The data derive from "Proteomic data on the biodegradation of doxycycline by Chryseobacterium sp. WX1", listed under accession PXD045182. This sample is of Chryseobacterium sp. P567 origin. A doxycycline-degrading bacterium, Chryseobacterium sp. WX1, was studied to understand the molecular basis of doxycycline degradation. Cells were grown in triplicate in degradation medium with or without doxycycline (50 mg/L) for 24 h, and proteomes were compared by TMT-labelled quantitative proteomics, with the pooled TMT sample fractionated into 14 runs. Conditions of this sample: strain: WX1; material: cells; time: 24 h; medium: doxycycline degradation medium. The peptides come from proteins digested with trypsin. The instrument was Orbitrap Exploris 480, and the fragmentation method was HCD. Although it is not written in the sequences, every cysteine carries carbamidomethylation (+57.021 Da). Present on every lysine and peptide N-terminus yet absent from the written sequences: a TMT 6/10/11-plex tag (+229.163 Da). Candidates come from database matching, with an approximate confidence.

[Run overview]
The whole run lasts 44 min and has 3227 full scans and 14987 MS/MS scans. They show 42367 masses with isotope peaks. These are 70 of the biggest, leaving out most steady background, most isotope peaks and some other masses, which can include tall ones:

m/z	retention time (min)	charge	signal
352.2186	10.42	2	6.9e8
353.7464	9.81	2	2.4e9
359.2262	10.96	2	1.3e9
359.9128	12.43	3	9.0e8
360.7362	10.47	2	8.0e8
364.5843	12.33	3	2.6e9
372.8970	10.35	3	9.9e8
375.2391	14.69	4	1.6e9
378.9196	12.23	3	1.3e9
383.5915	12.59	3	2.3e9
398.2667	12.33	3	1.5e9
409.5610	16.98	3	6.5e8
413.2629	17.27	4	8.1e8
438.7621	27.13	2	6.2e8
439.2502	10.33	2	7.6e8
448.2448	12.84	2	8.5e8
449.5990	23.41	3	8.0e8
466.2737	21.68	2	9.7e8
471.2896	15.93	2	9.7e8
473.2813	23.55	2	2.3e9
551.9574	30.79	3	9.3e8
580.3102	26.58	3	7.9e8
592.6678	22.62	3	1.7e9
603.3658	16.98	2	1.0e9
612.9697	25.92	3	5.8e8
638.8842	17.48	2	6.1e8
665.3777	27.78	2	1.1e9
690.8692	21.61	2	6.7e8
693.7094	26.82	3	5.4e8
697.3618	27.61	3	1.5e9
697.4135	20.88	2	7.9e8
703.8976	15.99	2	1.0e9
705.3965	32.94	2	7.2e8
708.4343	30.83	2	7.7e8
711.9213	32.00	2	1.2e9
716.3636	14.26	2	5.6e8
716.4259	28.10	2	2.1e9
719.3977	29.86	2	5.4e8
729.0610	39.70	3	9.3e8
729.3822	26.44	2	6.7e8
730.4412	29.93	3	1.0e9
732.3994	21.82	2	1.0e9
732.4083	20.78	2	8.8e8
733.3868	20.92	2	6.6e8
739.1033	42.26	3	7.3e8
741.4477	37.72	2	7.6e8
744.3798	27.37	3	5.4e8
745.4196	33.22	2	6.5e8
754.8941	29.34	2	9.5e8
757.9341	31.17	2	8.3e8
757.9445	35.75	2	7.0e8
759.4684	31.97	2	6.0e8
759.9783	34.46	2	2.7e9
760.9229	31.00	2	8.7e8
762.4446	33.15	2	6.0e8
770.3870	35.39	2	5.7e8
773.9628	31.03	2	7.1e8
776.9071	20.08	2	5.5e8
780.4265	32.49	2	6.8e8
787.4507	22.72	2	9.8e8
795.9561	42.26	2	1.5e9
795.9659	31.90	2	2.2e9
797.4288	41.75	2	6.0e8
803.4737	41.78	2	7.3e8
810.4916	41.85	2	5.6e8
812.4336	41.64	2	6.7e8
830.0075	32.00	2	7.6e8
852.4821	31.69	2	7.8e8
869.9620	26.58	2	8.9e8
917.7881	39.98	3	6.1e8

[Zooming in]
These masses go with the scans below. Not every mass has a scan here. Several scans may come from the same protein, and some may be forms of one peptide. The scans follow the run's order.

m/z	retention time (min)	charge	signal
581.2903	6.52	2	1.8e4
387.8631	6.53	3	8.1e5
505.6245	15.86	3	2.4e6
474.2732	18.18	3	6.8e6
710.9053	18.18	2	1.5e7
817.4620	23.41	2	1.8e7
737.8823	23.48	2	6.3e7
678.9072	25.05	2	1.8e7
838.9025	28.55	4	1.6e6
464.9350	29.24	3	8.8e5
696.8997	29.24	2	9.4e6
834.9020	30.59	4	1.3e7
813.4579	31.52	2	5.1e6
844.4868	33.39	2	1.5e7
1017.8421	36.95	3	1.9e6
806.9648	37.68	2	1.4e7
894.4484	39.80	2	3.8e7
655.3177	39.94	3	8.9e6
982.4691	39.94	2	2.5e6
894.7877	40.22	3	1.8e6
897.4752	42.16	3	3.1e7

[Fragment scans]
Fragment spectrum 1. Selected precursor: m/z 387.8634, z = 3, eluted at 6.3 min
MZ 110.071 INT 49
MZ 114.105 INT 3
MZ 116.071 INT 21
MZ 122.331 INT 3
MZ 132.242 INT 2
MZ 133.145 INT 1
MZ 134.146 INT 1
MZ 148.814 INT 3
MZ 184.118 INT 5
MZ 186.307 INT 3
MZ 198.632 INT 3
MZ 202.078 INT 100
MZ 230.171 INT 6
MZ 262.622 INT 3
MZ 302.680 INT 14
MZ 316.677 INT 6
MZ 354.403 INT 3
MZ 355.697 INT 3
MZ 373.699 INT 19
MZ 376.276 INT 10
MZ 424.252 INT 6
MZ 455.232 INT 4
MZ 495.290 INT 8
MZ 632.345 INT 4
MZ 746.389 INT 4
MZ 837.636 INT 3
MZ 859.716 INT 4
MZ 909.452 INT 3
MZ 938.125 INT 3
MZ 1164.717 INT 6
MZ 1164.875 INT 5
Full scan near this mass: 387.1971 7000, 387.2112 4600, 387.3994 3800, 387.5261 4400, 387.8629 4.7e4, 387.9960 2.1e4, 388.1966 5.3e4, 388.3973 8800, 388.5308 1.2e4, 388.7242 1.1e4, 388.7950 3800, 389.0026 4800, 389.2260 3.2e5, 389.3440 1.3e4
Fragment matches:
- imm. H, 110.071
- y1, 116.071
- b1²⁺, 184.118
- whole tag, 230.171
- b4²⁺, 316.677
- b5²⁺, 373.699
- b2, 424.252
- b6²⁺, 455.232
- b3, 495.290
- b4, 632.345
- b5, 746.389
- b6, 909.452
Candidate: HGAHNYHP
P(correct): 0.99
From: ornithine aminotransferase (rocD, A0AAD0YWK2, Chryseobacterium indologenes)

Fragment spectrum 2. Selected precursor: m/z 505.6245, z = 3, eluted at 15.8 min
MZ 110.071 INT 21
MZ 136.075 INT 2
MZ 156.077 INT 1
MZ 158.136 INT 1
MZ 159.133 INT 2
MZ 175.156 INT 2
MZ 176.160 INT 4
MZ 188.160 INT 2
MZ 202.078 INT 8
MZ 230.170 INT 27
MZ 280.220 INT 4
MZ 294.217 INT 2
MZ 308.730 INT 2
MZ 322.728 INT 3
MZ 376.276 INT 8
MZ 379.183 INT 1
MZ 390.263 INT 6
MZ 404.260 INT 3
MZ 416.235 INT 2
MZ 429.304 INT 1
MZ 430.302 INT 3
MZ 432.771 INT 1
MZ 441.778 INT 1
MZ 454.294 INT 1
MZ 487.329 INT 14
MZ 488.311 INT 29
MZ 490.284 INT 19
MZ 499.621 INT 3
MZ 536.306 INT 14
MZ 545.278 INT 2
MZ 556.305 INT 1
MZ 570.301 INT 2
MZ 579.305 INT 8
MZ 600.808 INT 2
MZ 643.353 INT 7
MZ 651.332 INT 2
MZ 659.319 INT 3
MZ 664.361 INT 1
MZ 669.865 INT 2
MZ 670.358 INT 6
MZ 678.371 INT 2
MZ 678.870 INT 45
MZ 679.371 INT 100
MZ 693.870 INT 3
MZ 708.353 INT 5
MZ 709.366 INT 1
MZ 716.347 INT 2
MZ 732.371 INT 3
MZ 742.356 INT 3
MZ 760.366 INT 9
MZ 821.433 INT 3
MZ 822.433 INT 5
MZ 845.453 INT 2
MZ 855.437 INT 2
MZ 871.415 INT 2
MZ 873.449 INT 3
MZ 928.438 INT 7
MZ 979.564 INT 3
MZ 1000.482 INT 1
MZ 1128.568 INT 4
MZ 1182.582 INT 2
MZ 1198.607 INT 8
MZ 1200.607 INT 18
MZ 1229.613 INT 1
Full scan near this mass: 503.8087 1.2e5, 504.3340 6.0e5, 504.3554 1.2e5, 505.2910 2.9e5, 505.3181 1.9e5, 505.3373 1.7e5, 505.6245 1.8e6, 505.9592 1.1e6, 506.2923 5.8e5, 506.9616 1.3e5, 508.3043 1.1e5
Fragment matches:
- imm. Y, 136.075
- whole tag, 230.170
- b1²⁺, 294.217
- b2²⁺, 322.728
- y1, 376.276
- b3²⁺, 404.260
- b4²⁺, 432.771
- b5²⁺, 490.284
- precursor-H2O³⁺, 499.621
- y2, 536.306
- b6²⁺, 570.301
- y3, 651.332
- y4, 708.353
- y5, 871.415
- y6, 928.438
- b5, 979.564
Candidate: KGYGDCK
P(correct): 0.99
From: DUF3857 domain-containing protein (EU348_09075, A0A411DLT9, Chryseobacterium indologenes)

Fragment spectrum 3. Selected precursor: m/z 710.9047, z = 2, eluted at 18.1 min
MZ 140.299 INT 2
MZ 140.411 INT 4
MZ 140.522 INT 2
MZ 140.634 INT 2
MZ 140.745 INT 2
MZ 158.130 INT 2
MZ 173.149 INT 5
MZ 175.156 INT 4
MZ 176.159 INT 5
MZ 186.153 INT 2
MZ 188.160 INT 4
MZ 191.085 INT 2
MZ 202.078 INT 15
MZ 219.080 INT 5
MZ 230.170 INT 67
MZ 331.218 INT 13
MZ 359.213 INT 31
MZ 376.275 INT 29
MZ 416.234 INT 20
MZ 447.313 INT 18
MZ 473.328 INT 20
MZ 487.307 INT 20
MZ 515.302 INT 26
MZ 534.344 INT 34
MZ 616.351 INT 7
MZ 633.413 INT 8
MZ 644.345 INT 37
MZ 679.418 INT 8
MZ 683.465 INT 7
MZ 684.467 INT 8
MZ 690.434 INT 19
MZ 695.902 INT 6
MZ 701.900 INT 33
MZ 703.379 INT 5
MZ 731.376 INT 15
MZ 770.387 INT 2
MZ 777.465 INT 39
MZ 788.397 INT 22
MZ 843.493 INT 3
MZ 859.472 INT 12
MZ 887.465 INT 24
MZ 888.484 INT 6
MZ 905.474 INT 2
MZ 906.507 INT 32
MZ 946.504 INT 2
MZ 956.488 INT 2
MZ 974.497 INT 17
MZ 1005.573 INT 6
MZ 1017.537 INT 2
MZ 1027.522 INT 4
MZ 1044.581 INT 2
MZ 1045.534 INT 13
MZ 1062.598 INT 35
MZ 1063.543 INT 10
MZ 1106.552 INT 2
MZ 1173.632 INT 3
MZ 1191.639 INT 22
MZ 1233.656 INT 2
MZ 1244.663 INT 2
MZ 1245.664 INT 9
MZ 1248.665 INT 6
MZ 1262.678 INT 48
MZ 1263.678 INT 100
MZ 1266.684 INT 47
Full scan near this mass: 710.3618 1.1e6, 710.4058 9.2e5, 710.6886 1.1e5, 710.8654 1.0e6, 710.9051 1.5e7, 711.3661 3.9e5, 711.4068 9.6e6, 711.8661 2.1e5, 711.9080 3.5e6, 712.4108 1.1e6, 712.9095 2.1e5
Fragment matches:
- whole tag, 230.170
- a1, 331.218
- b1, 359.213
- y1, 376.275
- b2, 416.234
- y2, 447.313
- a3, 487.307
- b3, 515.302
- y3, 534.344
- a4, 616.351
- y4, 633.413
- b4, 644.345
- y5, 690.434
- precursor-H2O²⁺, 701.900
- a5, 703.379
- b5, 731.376
- b6-H2O, 770.387
- y6, 777.465
- b6, 788.397
- a7, 859.472
- b7, 887.465
- y7, 906.507
- a8, 946.504
- b8-H2O, 956.488
- b8, 974.497
- y8, 1005.573
- a9, 1017.537
- b9-H2O, 1027.522
- y9-H2O, 1044.581
- b9, 1045.534
- y9, 1062.598
Candidate: EGVESGVSAK
P(correct): 0.99
From: 3,4-dihydroxy-2-butanone 4-phosphate synthase (ribB, A0A1Z3W4Q5, Chryseobacterium indologenes)

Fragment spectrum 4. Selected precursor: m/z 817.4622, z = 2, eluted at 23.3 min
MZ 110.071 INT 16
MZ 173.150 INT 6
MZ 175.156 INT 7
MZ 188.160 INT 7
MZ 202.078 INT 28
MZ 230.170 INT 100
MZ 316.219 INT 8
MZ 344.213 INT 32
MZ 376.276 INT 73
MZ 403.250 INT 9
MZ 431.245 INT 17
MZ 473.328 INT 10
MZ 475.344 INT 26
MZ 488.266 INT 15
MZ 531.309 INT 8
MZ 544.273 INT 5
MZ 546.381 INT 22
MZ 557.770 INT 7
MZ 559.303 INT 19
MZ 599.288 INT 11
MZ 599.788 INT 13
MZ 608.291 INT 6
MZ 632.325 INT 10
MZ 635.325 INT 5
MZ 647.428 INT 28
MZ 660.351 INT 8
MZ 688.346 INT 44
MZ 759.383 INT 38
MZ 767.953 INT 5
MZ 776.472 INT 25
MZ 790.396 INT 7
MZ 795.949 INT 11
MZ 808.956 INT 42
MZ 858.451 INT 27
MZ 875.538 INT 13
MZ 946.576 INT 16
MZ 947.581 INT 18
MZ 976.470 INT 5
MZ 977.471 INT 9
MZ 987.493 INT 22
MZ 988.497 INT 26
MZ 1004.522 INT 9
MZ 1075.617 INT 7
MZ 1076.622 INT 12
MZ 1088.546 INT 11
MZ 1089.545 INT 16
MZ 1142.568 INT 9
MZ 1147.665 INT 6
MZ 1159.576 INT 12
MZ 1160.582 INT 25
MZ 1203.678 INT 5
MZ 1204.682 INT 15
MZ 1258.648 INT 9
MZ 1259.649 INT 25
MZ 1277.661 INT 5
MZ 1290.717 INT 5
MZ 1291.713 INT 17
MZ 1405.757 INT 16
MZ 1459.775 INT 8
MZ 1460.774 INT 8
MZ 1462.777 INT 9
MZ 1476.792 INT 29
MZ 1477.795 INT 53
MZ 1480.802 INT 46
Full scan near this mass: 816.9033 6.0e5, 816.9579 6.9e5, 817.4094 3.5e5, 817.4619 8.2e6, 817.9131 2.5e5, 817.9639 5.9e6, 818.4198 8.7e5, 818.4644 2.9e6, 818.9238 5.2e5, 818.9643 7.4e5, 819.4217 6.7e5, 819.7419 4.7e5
Fragment matches:
- whole tag, 230.170
- a1, 316.219
- b1, 344.213
- y1, 376.276
- a2, 403.250
- b2, 431.245
- y2, 475.344
- b3, 488.266
- a4, 531.309
- y3, 546.381
- b4, 559.303
- y4, 647.428
- a5, 660.351
- b5, 688.346
- b6, 759.383
- y5, 776.472
- precursor-NH3²⁺, 808.956
- b7, 858.451
- y6, 875.538
- y7, 946.576
- y7+i, 947.581
- b8, 987.493
- b8+i, 988.497
- y8, 1075.617
- b9, 1088.546
- b10, 1159.576
- y10, 1203.678
- b11, 1258.648
- y11, 1290.717
Candidate: NSGAEAVETAVK
P(correct): 0.99
From: ornithine aminotransferase (rocD, A0AAD0YWK2, Chryseobacterium indologenes)

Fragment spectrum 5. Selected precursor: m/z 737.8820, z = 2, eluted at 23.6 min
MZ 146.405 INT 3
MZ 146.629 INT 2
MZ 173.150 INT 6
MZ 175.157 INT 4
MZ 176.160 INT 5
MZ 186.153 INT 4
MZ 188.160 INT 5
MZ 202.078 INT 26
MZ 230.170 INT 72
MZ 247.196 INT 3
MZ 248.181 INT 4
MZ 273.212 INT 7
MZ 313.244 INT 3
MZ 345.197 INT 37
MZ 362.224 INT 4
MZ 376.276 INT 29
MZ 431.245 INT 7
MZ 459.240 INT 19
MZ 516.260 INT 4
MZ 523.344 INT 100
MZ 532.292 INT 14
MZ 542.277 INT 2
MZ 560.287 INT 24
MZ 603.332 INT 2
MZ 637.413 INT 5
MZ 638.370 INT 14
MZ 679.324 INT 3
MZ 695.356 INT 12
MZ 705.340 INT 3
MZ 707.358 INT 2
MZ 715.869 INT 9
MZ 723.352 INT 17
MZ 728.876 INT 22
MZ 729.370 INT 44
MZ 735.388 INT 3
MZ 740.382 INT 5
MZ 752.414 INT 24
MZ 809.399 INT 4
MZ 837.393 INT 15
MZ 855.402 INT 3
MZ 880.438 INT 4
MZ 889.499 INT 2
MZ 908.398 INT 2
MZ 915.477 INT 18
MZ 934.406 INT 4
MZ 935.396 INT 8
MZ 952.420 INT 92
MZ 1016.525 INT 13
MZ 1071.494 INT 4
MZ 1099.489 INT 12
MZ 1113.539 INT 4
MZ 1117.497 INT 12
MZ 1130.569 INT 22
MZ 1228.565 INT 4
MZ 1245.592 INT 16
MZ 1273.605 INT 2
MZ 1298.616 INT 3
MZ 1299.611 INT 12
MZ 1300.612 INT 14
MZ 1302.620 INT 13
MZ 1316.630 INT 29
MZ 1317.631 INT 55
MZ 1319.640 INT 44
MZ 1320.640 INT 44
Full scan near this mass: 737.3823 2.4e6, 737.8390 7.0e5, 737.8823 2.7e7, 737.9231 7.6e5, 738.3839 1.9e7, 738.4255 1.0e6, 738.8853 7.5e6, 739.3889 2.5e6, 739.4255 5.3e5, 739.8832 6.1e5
Fragment matches:
- whole tag, 230.170
- b1, 345.197
- y1, 376.276
- a2, 431.245
- b2, 459.240
- y2, 523.344
- a3, 532.292
- b3-H2O, 542.277
- b3, 560.287
- y3, 638.370
- a4, 695.356
- b4-H2O, 705.340
- b4, 723.352
- precursor-H2O²⁺, 728.876
- precursor-NH3²⁺, 729.370
- y4-NH3, 735.388
- y4, 752.414
- a5, 809.399
- b5, 837.393
- y5, 915.477
- b6-H2O, 934.406
- b6-NH3, 935.396
- b6, 952.420
- y6, 1016.525
- a7, 1071.494
- b7, 1099.489
- y7-NH3, 1113.539
- y7, 1130.569
Candidate: DNTYNDFK
P(correct): 0.99
From: Outer membrane protein beta-barrel domain-containing protein (EU348_13410, A0A411DP24, Chryseobacterium indologenes)

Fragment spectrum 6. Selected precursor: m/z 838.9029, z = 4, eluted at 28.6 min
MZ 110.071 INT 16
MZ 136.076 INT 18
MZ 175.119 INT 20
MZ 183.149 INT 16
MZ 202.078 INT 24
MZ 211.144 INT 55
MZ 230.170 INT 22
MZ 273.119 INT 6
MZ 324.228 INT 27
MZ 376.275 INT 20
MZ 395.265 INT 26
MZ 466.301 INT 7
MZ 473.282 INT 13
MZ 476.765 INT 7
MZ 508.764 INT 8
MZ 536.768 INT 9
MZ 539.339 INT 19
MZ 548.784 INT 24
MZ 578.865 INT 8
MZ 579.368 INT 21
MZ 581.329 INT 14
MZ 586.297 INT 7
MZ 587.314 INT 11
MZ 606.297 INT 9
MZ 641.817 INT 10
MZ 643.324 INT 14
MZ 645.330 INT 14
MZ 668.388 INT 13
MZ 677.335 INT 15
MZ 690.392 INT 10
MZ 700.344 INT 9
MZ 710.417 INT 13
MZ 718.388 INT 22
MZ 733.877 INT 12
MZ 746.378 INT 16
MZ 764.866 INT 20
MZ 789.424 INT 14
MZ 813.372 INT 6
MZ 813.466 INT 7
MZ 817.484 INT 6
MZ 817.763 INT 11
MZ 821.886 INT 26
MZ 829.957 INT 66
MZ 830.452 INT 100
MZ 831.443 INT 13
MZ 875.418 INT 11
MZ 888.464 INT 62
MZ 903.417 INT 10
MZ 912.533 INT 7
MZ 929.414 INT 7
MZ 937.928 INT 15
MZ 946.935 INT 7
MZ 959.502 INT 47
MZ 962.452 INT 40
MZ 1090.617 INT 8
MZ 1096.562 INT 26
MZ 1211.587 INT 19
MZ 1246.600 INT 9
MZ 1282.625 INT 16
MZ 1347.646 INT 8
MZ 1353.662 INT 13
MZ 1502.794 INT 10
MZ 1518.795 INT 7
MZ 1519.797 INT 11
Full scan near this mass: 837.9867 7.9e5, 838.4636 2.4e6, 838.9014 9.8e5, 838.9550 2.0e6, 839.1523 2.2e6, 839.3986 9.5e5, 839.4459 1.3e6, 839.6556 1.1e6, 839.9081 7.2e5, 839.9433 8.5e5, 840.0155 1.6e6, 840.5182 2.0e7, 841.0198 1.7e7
Fragment matches: none made
Candidate: no peptide assigned

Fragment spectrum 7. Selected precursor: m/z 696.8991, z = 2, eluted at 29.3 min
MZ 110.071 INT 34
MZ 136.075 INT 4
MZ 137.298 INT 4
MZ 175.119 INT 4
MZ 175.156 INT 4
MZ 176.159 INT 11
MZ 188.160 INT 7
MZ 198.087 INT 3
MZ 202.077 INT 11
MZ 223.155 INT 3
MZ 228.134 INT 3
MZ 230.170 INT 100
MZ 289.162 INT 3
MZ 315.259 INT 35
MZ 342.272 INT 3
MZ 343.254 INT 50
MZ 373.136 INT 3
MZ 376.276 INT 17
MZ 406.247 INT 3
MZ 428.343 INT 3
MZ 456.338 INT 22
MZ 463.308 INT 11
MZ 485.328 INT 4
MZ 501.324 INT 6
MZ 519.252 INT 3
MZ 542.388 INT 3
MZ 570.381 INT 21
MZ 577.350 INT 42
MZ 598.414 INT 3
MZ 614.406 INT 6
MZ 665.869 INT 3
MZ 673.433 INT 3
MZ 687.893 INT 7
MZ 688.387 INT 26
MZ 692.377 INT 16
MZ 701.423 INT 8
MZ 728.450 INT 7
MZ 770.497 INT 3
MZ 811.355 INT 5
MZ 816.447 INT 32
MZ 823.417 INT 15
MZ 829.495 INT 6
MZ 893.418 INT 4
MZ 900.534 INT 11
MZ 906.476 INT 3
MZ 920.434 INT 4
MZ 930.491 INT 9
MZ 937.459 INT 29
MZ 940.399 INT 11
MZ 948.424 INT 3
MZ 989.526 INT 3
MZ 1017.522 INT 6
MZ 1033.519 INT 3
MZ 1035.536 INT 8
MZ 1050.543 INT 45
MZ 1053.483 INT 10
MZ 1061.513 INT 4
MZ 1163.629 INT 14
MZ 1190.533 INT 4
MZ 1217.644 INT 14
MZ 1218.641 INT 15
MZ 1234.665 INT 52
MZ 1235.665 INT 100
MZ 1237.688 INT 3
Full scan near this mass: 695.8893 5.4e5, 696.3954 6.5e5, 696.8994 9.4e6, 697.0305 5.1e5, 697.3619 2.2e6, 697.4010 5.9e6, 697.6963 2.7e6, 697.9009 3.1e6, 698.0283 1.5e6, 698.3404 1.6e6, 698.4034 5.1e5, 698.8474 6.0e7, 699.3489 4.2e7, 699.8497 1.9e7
Fragment matches:
- int LN, 228.134
- whole tag, 230.170
- a1, 315.259
- b1, 343.254
- y1, 376.276
- a2, 428.343
- b2, 456.338
- y2, 463.308
- a3, 542.388
- b3, 570.381
- y3, 577.350
- precursor-H2O²⁺, 687.893
- precursor-NH3²⁺, 688.387
- y4, 692.377
- b4, 701.423
- b5, 816.447
- y5, 823.417
- y6-NH3, 920.434
- b6, 930.491
- y6, 937.459
- a7, 989.526
- b7, 1017.522
- y7-NH3, 1033.519
- y7, 1050.543
Candidate: ILNMDNSK
P(correct): 0.99
From: DUF3857 domain-containing protein (EU348_09075, A0A411DLT9, Chryseobacterium indologenes)
Probable co-eluting peptide: GITINTAHIEYETENR [z=3] - y1 175.119, y2 289.162, b3 501.324, y4 519.252, b4 614.406, b5 728.450, y6 811.355, b6 829.495, b7 900.534, y7 940.399, y8 1053.483

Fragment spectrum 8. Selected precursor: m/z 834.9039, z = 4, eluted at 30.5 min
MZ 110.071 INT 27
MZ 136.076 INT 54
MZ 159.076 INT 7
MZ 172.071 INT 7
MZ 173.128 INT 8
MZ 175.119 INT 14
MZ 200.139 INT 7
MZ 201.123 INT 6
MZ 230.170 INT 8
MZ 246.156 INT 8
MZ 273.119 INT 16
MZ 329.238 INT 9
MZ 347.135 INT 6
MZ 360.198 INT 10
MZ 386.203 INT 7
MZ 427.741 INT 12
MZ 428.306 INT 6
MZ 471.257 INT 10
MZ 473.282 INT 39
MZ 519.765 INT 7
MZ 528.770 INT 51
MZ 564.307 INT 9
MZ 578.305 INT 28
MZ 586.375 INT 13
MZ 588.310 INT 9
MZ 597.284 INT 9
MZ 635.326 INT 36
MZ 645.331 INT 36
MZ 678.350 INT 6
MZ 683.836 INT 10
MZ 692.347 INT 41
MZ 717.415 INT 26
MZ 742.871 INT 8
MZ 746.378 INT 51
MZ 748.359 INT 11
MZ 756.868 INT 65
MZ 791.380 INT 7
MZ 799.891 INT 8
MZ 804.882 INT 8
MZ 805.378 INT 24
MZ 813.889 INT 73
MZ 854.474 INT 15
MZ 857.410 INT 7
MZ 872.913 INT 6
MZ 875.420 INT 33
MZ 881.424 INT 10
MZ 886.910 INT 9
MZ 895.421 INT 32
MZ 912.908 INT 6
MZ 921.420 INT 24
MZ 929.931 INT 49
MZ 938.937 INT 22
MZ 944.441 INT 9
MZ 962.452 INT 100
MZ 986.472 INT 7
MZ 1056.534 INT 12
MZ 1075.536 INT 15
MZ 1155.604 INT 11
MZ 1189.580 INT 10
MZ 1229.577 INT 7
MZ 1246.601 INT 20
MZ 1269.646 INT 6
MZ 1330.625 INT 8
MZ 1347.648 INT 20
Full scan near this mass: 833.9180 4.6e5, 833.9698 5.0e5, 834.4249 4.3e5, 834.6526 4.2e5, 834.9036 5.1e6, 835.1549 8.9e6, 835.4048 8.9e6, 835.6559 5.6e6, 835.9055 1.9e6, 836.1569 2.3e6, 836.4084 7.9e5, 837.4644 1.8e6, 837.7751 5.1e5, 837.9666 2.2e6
Fragment matches:
- imm. H, 110.071
- imm. Y, 136.076
- int GT, 159.076
- int GN, 172.071
- int SI-CO, 173.128
- y1, 175.119
- int SI, 201.123
- whole tag, 230.170
- y2, 246.156
- int TGN, 273.119
- b1, 329.238
- y3, 360.198
- int ITGN, 386.203
- b6²⁺, 427.741
- b2, 428.306
- b7²⁺, 471.257
- y4, 473.282
- b8-H2O²⁺, 519.765
- b8²⁺, 528.770
- b9²⁺, 578.305
- b4, 586.375
- b10²⁺, 635.326
- b11-NH3²⁺, 683.836
- b11²⁺, 692.347
- b5, 717.415
- y7, 746.378
- b12-NH3²⁺, 748.359
- b12²⁺, 756.868
- b13-H2O²⁺, 804.882
- b13-NH3²⁺, 805.378
- b13²⁺, 813.889
- b6, 854.474
- y8-H2O, 857.410
- y8, 875.420
- b14-NH3²⁺, 886.910
- b14²⁺, 895.421
- b15-H2O²⁺, 929.931
- b15²⁺, 938.937
- y9-H2O, 944.441
- y9, 962.452
- b16-H2O²⁺, 986.472
- b8, 1056.534
- y10, 1075.536
- b9, 1155.604
- y11, 1189.580
- y12-NH3, 1229.577
- y12, 1246.601
- b10, 1269.646
- y13-NH3, 1330.625
- y13, 1347.648
Candidate: VVGTMHSDVNNENYSITGNLSESGD[+14.0157]LNAR
P(correct): 0.40
Other possibilities: VVGTMHSDVNNENYSITGNLSE[+14.0157]SGDLNAR, probability 0.15
From: Lipoprotein (EU348_22260, A0A411DTS5, Chryseobacterium indologenes), if the peptide is right

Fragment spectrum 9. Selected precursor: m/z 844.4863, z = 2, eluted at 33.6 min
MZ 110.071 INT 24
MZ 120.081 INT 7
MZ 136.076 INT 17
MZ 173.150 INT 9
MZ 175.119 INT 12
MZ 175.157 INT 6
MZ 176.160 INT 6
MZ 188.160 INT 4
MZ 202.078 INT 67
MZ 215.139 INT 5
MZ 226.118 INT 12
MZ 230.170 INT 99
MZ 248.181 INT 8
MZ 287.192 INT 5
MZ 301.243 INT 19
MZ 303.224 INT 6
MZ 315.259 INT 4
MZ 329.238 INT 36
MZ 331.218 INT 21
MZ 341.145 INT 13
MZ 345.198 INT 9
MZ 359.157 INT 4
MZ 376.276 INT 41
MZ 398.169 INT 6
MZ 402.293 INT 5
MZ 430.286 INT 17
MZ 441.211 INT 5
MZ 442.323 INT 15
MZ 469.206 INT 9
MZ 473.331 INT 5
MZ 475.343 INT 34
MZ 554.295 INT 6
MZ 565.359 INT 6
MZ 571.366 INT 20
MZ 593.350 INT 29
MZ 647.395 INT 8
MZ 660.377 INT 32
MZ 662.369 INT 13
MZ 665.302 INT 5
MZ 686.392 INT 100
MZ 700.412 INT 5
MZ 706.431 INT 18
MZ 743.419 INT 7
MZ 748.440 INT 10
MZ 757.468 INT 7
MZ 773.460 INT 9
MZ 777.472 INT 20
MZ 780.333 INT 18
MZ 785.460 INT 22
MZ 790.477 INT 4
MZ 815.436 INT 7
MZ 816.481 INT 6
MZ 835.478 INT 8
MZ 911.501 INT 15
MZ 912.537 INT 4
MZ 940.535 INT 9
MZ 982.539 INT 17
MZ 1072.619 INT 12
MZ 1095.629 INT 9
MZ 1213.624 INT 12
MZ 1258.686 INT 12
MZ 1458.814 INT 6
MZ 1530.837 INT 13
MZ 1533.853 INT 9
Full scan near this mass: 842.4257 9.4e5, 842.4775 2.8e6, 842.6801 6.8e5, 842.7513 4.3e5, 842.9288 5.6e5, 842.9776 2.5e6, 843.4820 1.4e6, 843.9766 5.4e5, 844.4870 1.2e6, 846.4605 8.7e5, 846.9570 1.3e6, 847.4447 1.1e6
Fragment matches:
- imm. Y, 136.076
- whole tag, 230.170
- a1, 303.224
- b1, 331.218
- y1, 376.276
- a2, 402.293
- b2, 430.286
- y2, 475.343
- a3, 565.359
- b3, 593.350
- y4, 647.395
- b4, 706.431
- y5, 748.440
- b5, 777.472
- precursor-H2O²⁺, 835.478
- y6, 911.501
- a6, 912.537
- b6, 940.535
- y7, 982.539
- y8, 1095.629
- b9, 1213.624
- y9, 1258.686
Candidate: TVYLAYTGDVK
P(correct): 0.99
From: DUF2797 domain-containing protein (EU348_19705, A0A411DSE4, Chryseobacterium indologenes)

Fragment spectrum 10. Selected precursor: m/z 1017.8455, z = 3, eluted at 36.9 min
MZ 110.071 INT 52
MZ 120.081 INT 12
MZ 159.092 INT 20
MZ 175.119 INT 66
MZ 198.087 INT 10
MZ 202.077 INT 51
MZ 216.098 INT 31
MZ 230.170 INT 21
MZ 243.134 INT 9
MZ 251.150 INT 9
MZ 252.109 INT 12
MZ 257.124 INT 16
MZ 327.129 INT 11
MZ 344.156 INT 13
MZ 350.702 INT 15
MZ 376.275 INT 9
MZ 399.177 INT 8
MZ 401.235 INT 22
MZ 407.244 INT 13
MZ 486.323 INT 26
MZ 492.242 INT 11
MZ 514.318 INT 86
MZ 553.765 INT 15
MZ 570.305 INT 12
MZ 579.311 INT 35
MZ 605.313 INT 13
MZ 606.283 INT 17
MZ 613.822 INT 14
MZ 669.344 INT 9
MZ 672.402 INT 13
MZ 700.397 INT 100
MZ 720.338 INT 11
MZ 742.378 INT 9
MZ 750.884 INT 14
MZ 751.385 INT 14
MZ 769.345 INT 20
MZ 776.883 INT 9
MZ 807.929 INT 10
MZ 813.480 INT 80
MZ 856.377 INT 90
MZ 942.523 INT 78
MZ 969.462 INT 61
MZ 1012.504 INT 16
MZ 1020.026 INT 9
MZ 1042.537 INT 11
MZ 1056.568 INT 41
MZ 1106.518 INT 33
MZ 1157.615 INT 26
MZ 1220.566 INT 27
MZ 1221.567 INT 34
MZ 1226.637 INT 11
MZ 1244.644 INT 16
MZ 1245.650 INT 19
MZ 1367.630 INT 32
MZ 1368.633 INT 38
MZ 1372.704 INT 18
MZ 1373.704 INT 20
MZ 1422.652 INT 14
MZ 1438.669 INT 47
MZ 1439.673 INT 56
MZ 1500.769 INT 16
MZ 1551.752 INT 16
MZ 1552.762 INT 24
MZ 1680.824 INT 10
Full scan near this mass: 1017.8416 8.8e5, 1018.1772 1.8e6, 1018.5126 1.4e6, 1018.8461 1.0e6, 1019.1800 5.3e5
Fragment matches:
- imm. H, 110.071
- imm. F, 120.081
- imm. W, 159.092
- y1, 175.119
- int NT-H2O, 198.087
- int NT, 216.098
- whole tag, 230.170
- int LE, 243.134
- int HL, 251.150
- int NH, 252.109
- int QQ, 257.124
- int SQQ, 344.156
- int FNH, 399.177
- b2, 401.235
- a3, 486.323
- y4, 492.242
- b3, 514.318
- y9²⁺, 553.765
- y5, 606.283
- a4, 672.402
- b4, 700.397
- y6, 769.345
- b5, 813.480
- y7, 856.377
- b6, 942.523
- y8, 969.462
- b7, 1056.568
- y9, 1106.518
- b8, 1157.615
- y10, 1220.566
- y10+i, 1221.567
- b9-H2O, 1226.637
- b9, 1244.644
- b9+i, 1245.650
- y11, 1367.630
- y11+i, 1368.633
- b10, 1372.704
- b10+i, 1373.704
- y12, 1438.669
- y12+i, 1439.673
- b11, 1500.769
- y13, 1551.752
- y13+i, 1552.762
Candidate: GNIWLENTSQQIAFNHLSYNTTDR
P(correct): 0.99
From: a variant or close relative of DUF3857 domain-containing protein (EU348_09075, A0A411DLT9, Chryseobacterium indologenes)

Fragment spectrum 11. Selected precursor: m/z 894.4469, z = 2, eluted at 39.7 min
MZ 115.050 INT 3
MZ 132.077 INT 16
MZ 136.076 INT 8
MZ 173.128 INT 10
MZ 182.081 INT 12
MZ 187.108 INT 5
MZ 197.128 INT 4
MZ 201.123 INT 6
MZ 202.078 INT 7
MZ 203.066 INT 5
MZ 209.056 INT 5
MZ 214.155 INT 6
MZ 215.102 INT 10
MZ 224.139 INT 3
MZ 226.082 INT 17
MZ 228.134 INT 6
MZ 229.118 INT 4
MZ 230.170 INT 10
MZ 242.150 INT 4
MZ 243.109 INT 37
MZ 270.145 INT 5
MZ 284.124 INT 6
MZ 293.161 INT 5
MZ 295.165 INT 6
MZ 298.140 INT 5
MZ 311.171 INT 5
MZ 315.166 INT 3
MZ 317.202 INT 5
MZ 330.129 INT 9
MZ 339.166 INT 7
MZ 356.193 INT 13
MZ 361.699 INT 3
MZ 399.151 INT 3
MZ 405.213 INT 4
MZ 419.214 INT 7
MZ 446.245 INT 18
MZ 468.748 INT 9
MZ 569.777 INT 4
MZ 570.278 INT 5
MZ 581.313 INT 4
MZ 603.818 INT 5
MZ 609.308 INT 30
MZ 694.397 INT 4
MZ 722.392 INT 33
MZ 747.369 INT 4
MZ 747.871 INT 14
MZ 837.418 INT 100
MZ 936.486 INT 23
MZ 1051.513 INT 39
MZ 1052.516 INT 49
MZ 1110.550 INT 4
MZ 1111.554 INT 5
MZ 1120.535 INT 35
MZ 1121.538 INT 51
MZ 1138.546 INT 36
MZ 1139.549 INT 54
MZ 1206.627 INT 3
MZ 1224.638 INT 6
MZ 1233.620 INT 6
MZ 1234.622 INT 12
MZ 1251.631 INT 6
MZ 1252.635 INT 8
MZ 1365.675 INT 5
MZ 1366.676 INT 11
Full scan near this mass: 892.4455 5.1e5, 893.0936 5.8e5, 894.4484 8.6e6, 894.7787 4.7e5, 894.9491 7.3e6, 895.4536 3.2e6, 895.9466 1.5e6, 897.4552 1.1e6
Fragment matches:
- imm. Y, 136.076
- int SI-CO, 173.128
- y1, 182.081
- int DV-CO, 187.108
- int SI, 201.123
- int DS, 203.066
- int QL-CO, 214.155
- int DV, 215.102
- int IN, 228.134
- int LD, 229.118
- whole tag, 230.170
- int QL, 242.150
- int NQ, 243.109
- y2, 295.165
- int SIN, 315.166
- b1, 317.202
- int DVD, 330.129
- int INQ, 356.193
- y3-H2O, 405.213
- b2, 446.245
- a3, 581.313
- b3, 609.308
- a4, 694.397
- b4, 722.392
- b5, 837.418
- b6, 936.486
- b7, 1051.513
- b7+i, 1052.516
- a8, 1110.550
- a8+i, 1111.554
- b8-H2O, 1120.535
- b8, 1138.546
- b9-H2O, 1233.620
- b9, 1251.631
- b9+i, 1252.635
- b10, 1365.675
Candidate: SEYLDVDSINQLY
P(correct): 0.50
Other possibilities: SEYLDVDSINQIY, probability 0.50
From: starch synthase (EG352_19730, A0A1Z3W8G6, Chryseobacterium indologenes)

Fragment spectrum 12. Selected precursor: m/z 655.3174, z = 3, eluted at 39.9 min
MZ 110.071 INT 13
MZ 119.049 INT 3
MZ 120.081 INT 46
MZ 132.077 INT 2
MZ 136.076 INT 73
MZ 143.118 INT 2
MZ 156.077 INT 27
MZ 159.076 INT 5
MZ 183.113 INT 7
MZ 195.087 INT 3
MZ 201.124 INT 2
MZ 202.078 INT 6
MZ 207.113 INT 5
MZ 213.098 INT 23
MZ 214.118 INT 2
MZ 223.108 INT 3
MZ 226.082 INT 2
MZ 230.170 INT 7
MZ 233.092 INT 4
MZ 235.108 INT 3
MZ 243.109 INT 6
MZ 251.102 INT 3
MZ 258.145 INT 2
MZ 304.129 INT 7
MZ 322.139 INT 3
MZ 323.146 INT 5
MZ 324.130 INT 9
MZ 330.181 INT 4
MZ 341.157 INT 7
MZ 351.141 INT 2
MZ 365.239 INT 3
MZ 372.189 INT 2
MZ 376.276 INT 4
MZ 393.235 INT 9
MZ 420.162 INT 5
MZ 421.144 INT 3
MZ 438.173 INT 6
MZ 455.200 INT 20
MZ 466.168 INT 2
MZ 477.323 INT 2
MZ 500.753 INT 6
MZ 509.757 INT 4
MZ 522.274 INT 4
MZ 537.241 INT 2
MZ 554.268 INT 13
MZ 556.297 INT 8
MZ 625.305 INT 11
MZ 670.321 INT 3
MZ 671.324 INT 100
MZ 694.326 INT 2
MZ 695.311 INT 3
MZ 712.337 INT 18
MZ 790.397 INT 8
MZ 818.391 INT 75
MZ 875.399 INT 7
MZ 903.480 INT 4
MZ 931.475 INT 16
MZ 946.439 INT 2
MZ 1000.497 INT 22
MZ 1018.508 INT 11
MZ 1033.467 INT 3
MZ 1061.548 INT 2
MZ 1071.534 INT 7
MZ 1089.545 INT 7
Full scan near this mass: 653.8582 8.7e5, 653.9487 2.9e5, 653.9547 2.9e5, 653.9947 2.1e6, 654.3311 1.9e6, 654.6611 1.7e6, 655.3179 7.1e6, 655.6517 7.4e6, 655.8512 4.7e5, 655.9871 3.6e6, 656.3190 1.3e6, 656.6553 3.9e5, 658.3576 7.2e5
Fragment matches:
- imm. H, 110.071
- imm. F, 120.081
- imm. Y, 136.076
- y1, 156.077
- int SA, 159.076
- int LS-H2O, 183.113
- y2-H2O, 195.087
- int LS, 201.124
- int AY-CO, 207.113
- y2, 213.098
- int VN, 214.118
- int YS-CO, 223.108
- whole tag, 230.170
- int YS-H2O, 233.092
- int AY, 235.108
- int NQ, 243.109
- int YS, 251.102
- int SAV, 258.145
- int SAY-H2O, 304.129
- int SAY, 322.139
- y3-H2O, 323.146
- y3-NH3, 324.130
- y3, 341.157
- a1, 365.239
- int SAVN, 372.189
- b1, 393.235
- y4-NH3, 438.173
- y4, 455.200
- y5-NH3, 537.241
- y5, 554.268
- b2, 556.297
- y6, 625.305
- b3, 671.324
- y7-H2O, 694.326
- y7-NH3, 695.311
- y7, 712.337
- a4, 790.397
- b4, 818.391
- y8, 875.399
- a5, 903.480
- b5, 931.475
- y9, 946.439
- b6-H2O, 1000.497
- b6, 1018.508
- y10, 1033.467
- a7, 1061.548
- b7-H2O, 1071.534
- b7, 1089.545
Candidate: YYDFLSAYSAVNQGH
P(correct): 0.99
From: ornithine aminotransferase (rocD, A0AAD0YWK2, Chryseobacterium indologenes)

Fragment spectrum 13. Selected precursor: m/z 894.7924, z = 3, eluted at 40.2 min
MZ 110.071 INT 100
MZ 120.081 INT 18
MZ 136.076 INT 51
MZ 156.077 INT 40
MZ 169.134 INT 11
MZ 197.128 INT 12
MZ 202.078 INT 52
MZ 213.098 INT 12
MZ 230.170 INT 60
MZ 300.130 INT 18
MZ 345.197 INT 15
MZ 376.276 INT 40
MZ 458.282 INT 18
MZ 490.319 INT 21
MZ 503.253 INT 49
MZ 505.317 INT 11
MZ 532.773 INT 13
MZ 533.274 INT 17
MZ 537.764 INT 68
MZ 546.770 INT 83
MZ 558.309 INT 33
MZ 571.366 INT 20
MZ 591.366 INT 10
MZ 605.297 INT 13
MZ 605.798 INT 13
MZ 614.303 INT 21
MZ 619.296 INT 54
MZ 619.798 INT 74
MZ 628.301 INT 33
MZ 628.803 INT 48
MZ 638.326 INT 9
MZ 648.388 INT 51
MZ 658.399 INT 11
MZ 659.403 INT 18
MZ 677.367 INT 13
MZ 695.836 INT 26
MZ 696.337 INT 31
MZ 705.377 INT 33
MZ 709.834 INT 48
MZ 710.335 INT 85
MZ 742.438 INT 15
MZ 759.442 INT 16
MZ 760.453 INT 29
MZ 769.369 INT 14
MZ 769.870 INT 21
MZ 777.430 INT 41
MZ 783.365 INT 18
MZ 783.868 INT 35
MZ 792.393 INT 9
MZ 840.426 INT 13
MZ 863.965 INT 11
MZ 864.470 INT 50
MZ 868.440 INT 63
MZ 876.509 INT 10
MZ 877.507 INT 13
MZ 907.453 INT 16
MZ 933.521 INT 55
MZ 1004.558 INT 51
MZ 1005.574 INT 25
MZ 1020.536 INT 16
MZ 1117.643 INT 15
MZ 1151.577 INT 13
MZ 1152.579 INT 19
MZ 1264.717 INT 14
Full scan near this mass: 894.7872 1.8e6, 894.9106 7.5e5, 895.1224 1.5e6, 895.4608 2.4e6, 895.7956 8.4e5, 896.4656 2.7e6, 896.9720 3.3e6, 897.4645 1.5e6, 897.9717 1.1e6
Fragment matches:
- imm. H, 110.071
- imm. F, 120.081
- imm. Y, 136.076
- whole tag, 230.170
- y1, 376.276
- y2, 490.319
- b6²⁺, 503.253
- b7-H2O²⁺, 537.764
- b7²⁺, 546.770
- b3, 558.309
- y3, 591.366
- b8-H2O²⁺, 619.296
- b8-H2O²⁺+i, 619.798
- b8²⁺, 628.301
- b8²⁺+i, 628.803
- y4, 648.388
- b4, 705.377
- b9²⁺, 709.834
- y5, 777.430
- b10²⁺, 783.365
- b5, 868.440
- y7, 933.521
- y8, 1004.558
- y9, 1117.643
- y10, 1264.717
Candidate: NVDFYHSYYFLAGVEGTNK
P(correct): 0.99
From: Outer membrane protein beta-barrel domain-containing protein (EU348_13050, A0A411DP31, Chryseobacterium indologenes)

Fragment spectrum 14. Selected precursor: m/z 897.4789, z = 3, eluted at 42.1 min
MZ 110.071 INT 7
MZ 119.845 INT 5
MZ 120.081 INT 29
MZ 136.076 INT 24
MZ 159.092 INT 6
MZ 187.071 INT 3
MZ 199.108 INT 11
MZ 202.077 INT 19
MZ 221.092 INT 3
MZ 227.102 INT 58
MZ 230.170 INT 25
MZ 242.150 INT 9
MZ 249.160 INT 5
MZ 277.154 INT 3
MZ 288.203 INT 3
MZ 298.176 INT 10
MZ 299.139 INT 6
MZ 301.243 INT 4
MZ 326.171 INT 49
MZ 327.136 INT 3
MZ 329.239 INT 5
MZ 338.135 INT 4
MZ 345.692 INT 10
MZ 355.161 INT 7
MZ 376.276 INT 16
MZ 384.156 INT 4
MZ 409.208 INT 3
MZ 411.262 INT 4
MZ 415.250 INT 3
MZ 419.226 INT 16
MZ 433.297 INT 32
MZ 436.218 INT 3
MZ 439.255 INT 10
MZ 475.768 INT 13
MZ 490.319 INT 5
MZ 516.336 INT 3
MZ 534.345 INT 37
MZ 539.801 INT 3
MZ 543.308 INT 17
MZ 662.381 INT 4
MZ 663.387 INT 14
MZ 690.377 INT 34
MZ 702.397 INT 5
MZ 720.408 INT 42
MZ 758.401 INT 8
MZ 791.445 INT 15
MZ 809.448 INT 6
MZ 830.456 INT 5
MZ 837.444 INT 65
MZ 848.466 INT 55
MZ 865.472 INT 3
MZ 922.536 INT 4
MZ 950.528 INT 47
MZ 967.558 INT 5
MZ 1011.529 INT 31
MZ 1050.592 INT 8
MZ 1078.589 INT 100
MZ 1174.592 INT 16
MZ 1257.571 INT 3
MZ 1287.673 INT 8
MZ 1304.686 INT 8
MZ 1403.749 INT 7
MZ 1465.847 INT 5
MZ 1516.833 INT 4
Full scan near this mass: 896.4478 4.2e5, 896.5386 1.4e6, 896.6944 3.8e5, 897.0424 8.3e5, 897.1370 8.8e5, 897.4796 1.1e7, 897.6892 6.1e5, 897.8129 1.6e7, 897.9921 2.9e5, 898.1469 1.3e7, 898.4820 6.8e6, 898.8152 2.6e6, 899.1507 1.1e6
Fragment matches:
- imm. F, 120.081
- imm. Y, 136.076
- int GE, 187.071
- int PE-CO, 199.108
- int YG, 221.092
- int PE, 227.102
- whole tag, 230.170
- int IQ, 242.150
- int LY-CO, 249.160
- int LY, 277.154
- int YY-CO, 299.139
- int PEV, 326.171
- int YY, 327.136
- int QPE, 355.161
- y1, 376.276
- int YYG, 384.156
- b2, 415.250
- y2, 433.297
- int PEVL, 439.255
- y3-H2O, 516.336
- y3, 534.345
- b3, 543.308
- a4, 662.381
- y4, 663.387
- b4, 690.377
- y5-H2O, 702.397
- y5, 720.408
- y12²⁺, 758.401
- y6, 791.445
- a5, 809.448
- y7-H2O, 830.456
- b5, 837.444
- y7, 848.466
- a6, 922.536
- b6, 950.528
- y8, 1011.529
- a7, 1050.592
- b7, 1078.589
- y9, 1174.592
- y10, 1287.673
- b9, 1304.686
- b10, 1403.749
- b11, 1516.833
Candidate: ANQFFIQPEVLYYGAGETGK
P(correct): 0.99
From: PorT family protein (EU348_04925, A0A411DJL2, Chryseobacterium indologenes)

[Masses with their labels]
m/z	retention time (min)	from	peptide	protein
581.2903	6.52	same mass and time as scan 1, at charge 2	HGAHNYHP	rocD
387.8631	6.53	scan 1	HGAHNYHP	rocD
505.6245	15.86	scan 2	KGYGDCK	DUF3857 domain-containing protein (A0A411DLT9)
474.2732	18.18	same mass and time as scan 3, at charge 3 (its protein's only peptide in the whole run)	EGVESGVSAK	ribB (rests on one peptide)
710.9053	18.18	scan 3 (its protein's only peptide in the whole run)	EGVESGVSAK	ribB (rests on one peptide)
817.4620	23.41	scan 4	NSGAEAVETAVK	rocD
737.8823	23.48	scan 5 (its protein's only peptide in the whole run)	DNTYNDFK	Outer membrane protein beta-barrel domain-containing protein (A0A411DP24) (rests on one peptide)
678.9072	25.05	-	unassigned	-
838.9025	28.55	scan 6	unassigned	-
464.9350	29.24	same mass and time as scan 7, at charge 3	ILNMDNSK	DUF3857 domain-containing protein (A0A411DLT9)
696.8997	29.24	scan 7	ILNMDNSK	DUF3857 domain-containing protein (A0A411DLT9)
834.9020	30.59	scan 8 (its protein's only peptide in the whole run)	VVGTMHSDVNNENYSITGNLSESGD[+14.0157]LNAR (only a guess)	Lipoprotein (A0A411DTS5), if the peptide is right (rests on one peptide)
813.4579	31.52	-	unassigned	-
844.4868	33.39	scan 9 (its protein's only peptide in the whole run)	TVYLAYTGDVK	DUF2797 domain-containing protein (A0A411DSE4) (rests on one peptide)
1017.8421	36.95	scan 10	GNIWLENTSQQIAFNHLSYNTTDR	a variant or close relative of DUF3857 domain-containing protein (A0A411DLT9)
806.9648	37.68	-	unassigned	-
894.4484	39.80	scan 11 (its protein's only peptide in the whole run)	SEYLDVDSINQLY (I or L uncertain)	starch synthase (A0A1Z3W8G6) (rests on one peptide)
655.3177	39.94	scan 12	YYDFLSAYSAVNQGH	rocD
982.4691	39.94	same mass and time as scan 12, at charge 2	YYDFLSAYSAVNQGH	rocD
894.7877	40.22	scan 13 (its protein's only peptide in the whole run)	NVDFYHSYYFLAGVEGTNK	Outer membrane protein beta-barrel domain-containing protein (A0A411DP31) (rests on one peptide)
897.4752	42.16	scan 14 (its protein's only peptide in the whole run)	ANQFFIQPEVLYYGAGETGK	PorT family protein (A0A411DJL2) (rests on one peptide)

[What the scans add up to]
- Scans 1, 4 and 12: 3 peptides of ornithine aminotransferase (rocD, A0AAD0YWK2, Chryseobacterium indologenes). These scans cover residues 20-27, 48-62 and 110-121 of its 416 residues.
- Scans 2, 7 and 10: 3 peptides of DUF3857 domain-containing protein (EU348_09075, A0A411DLT9, Chryseobacterium indologenes) or of its close relatives.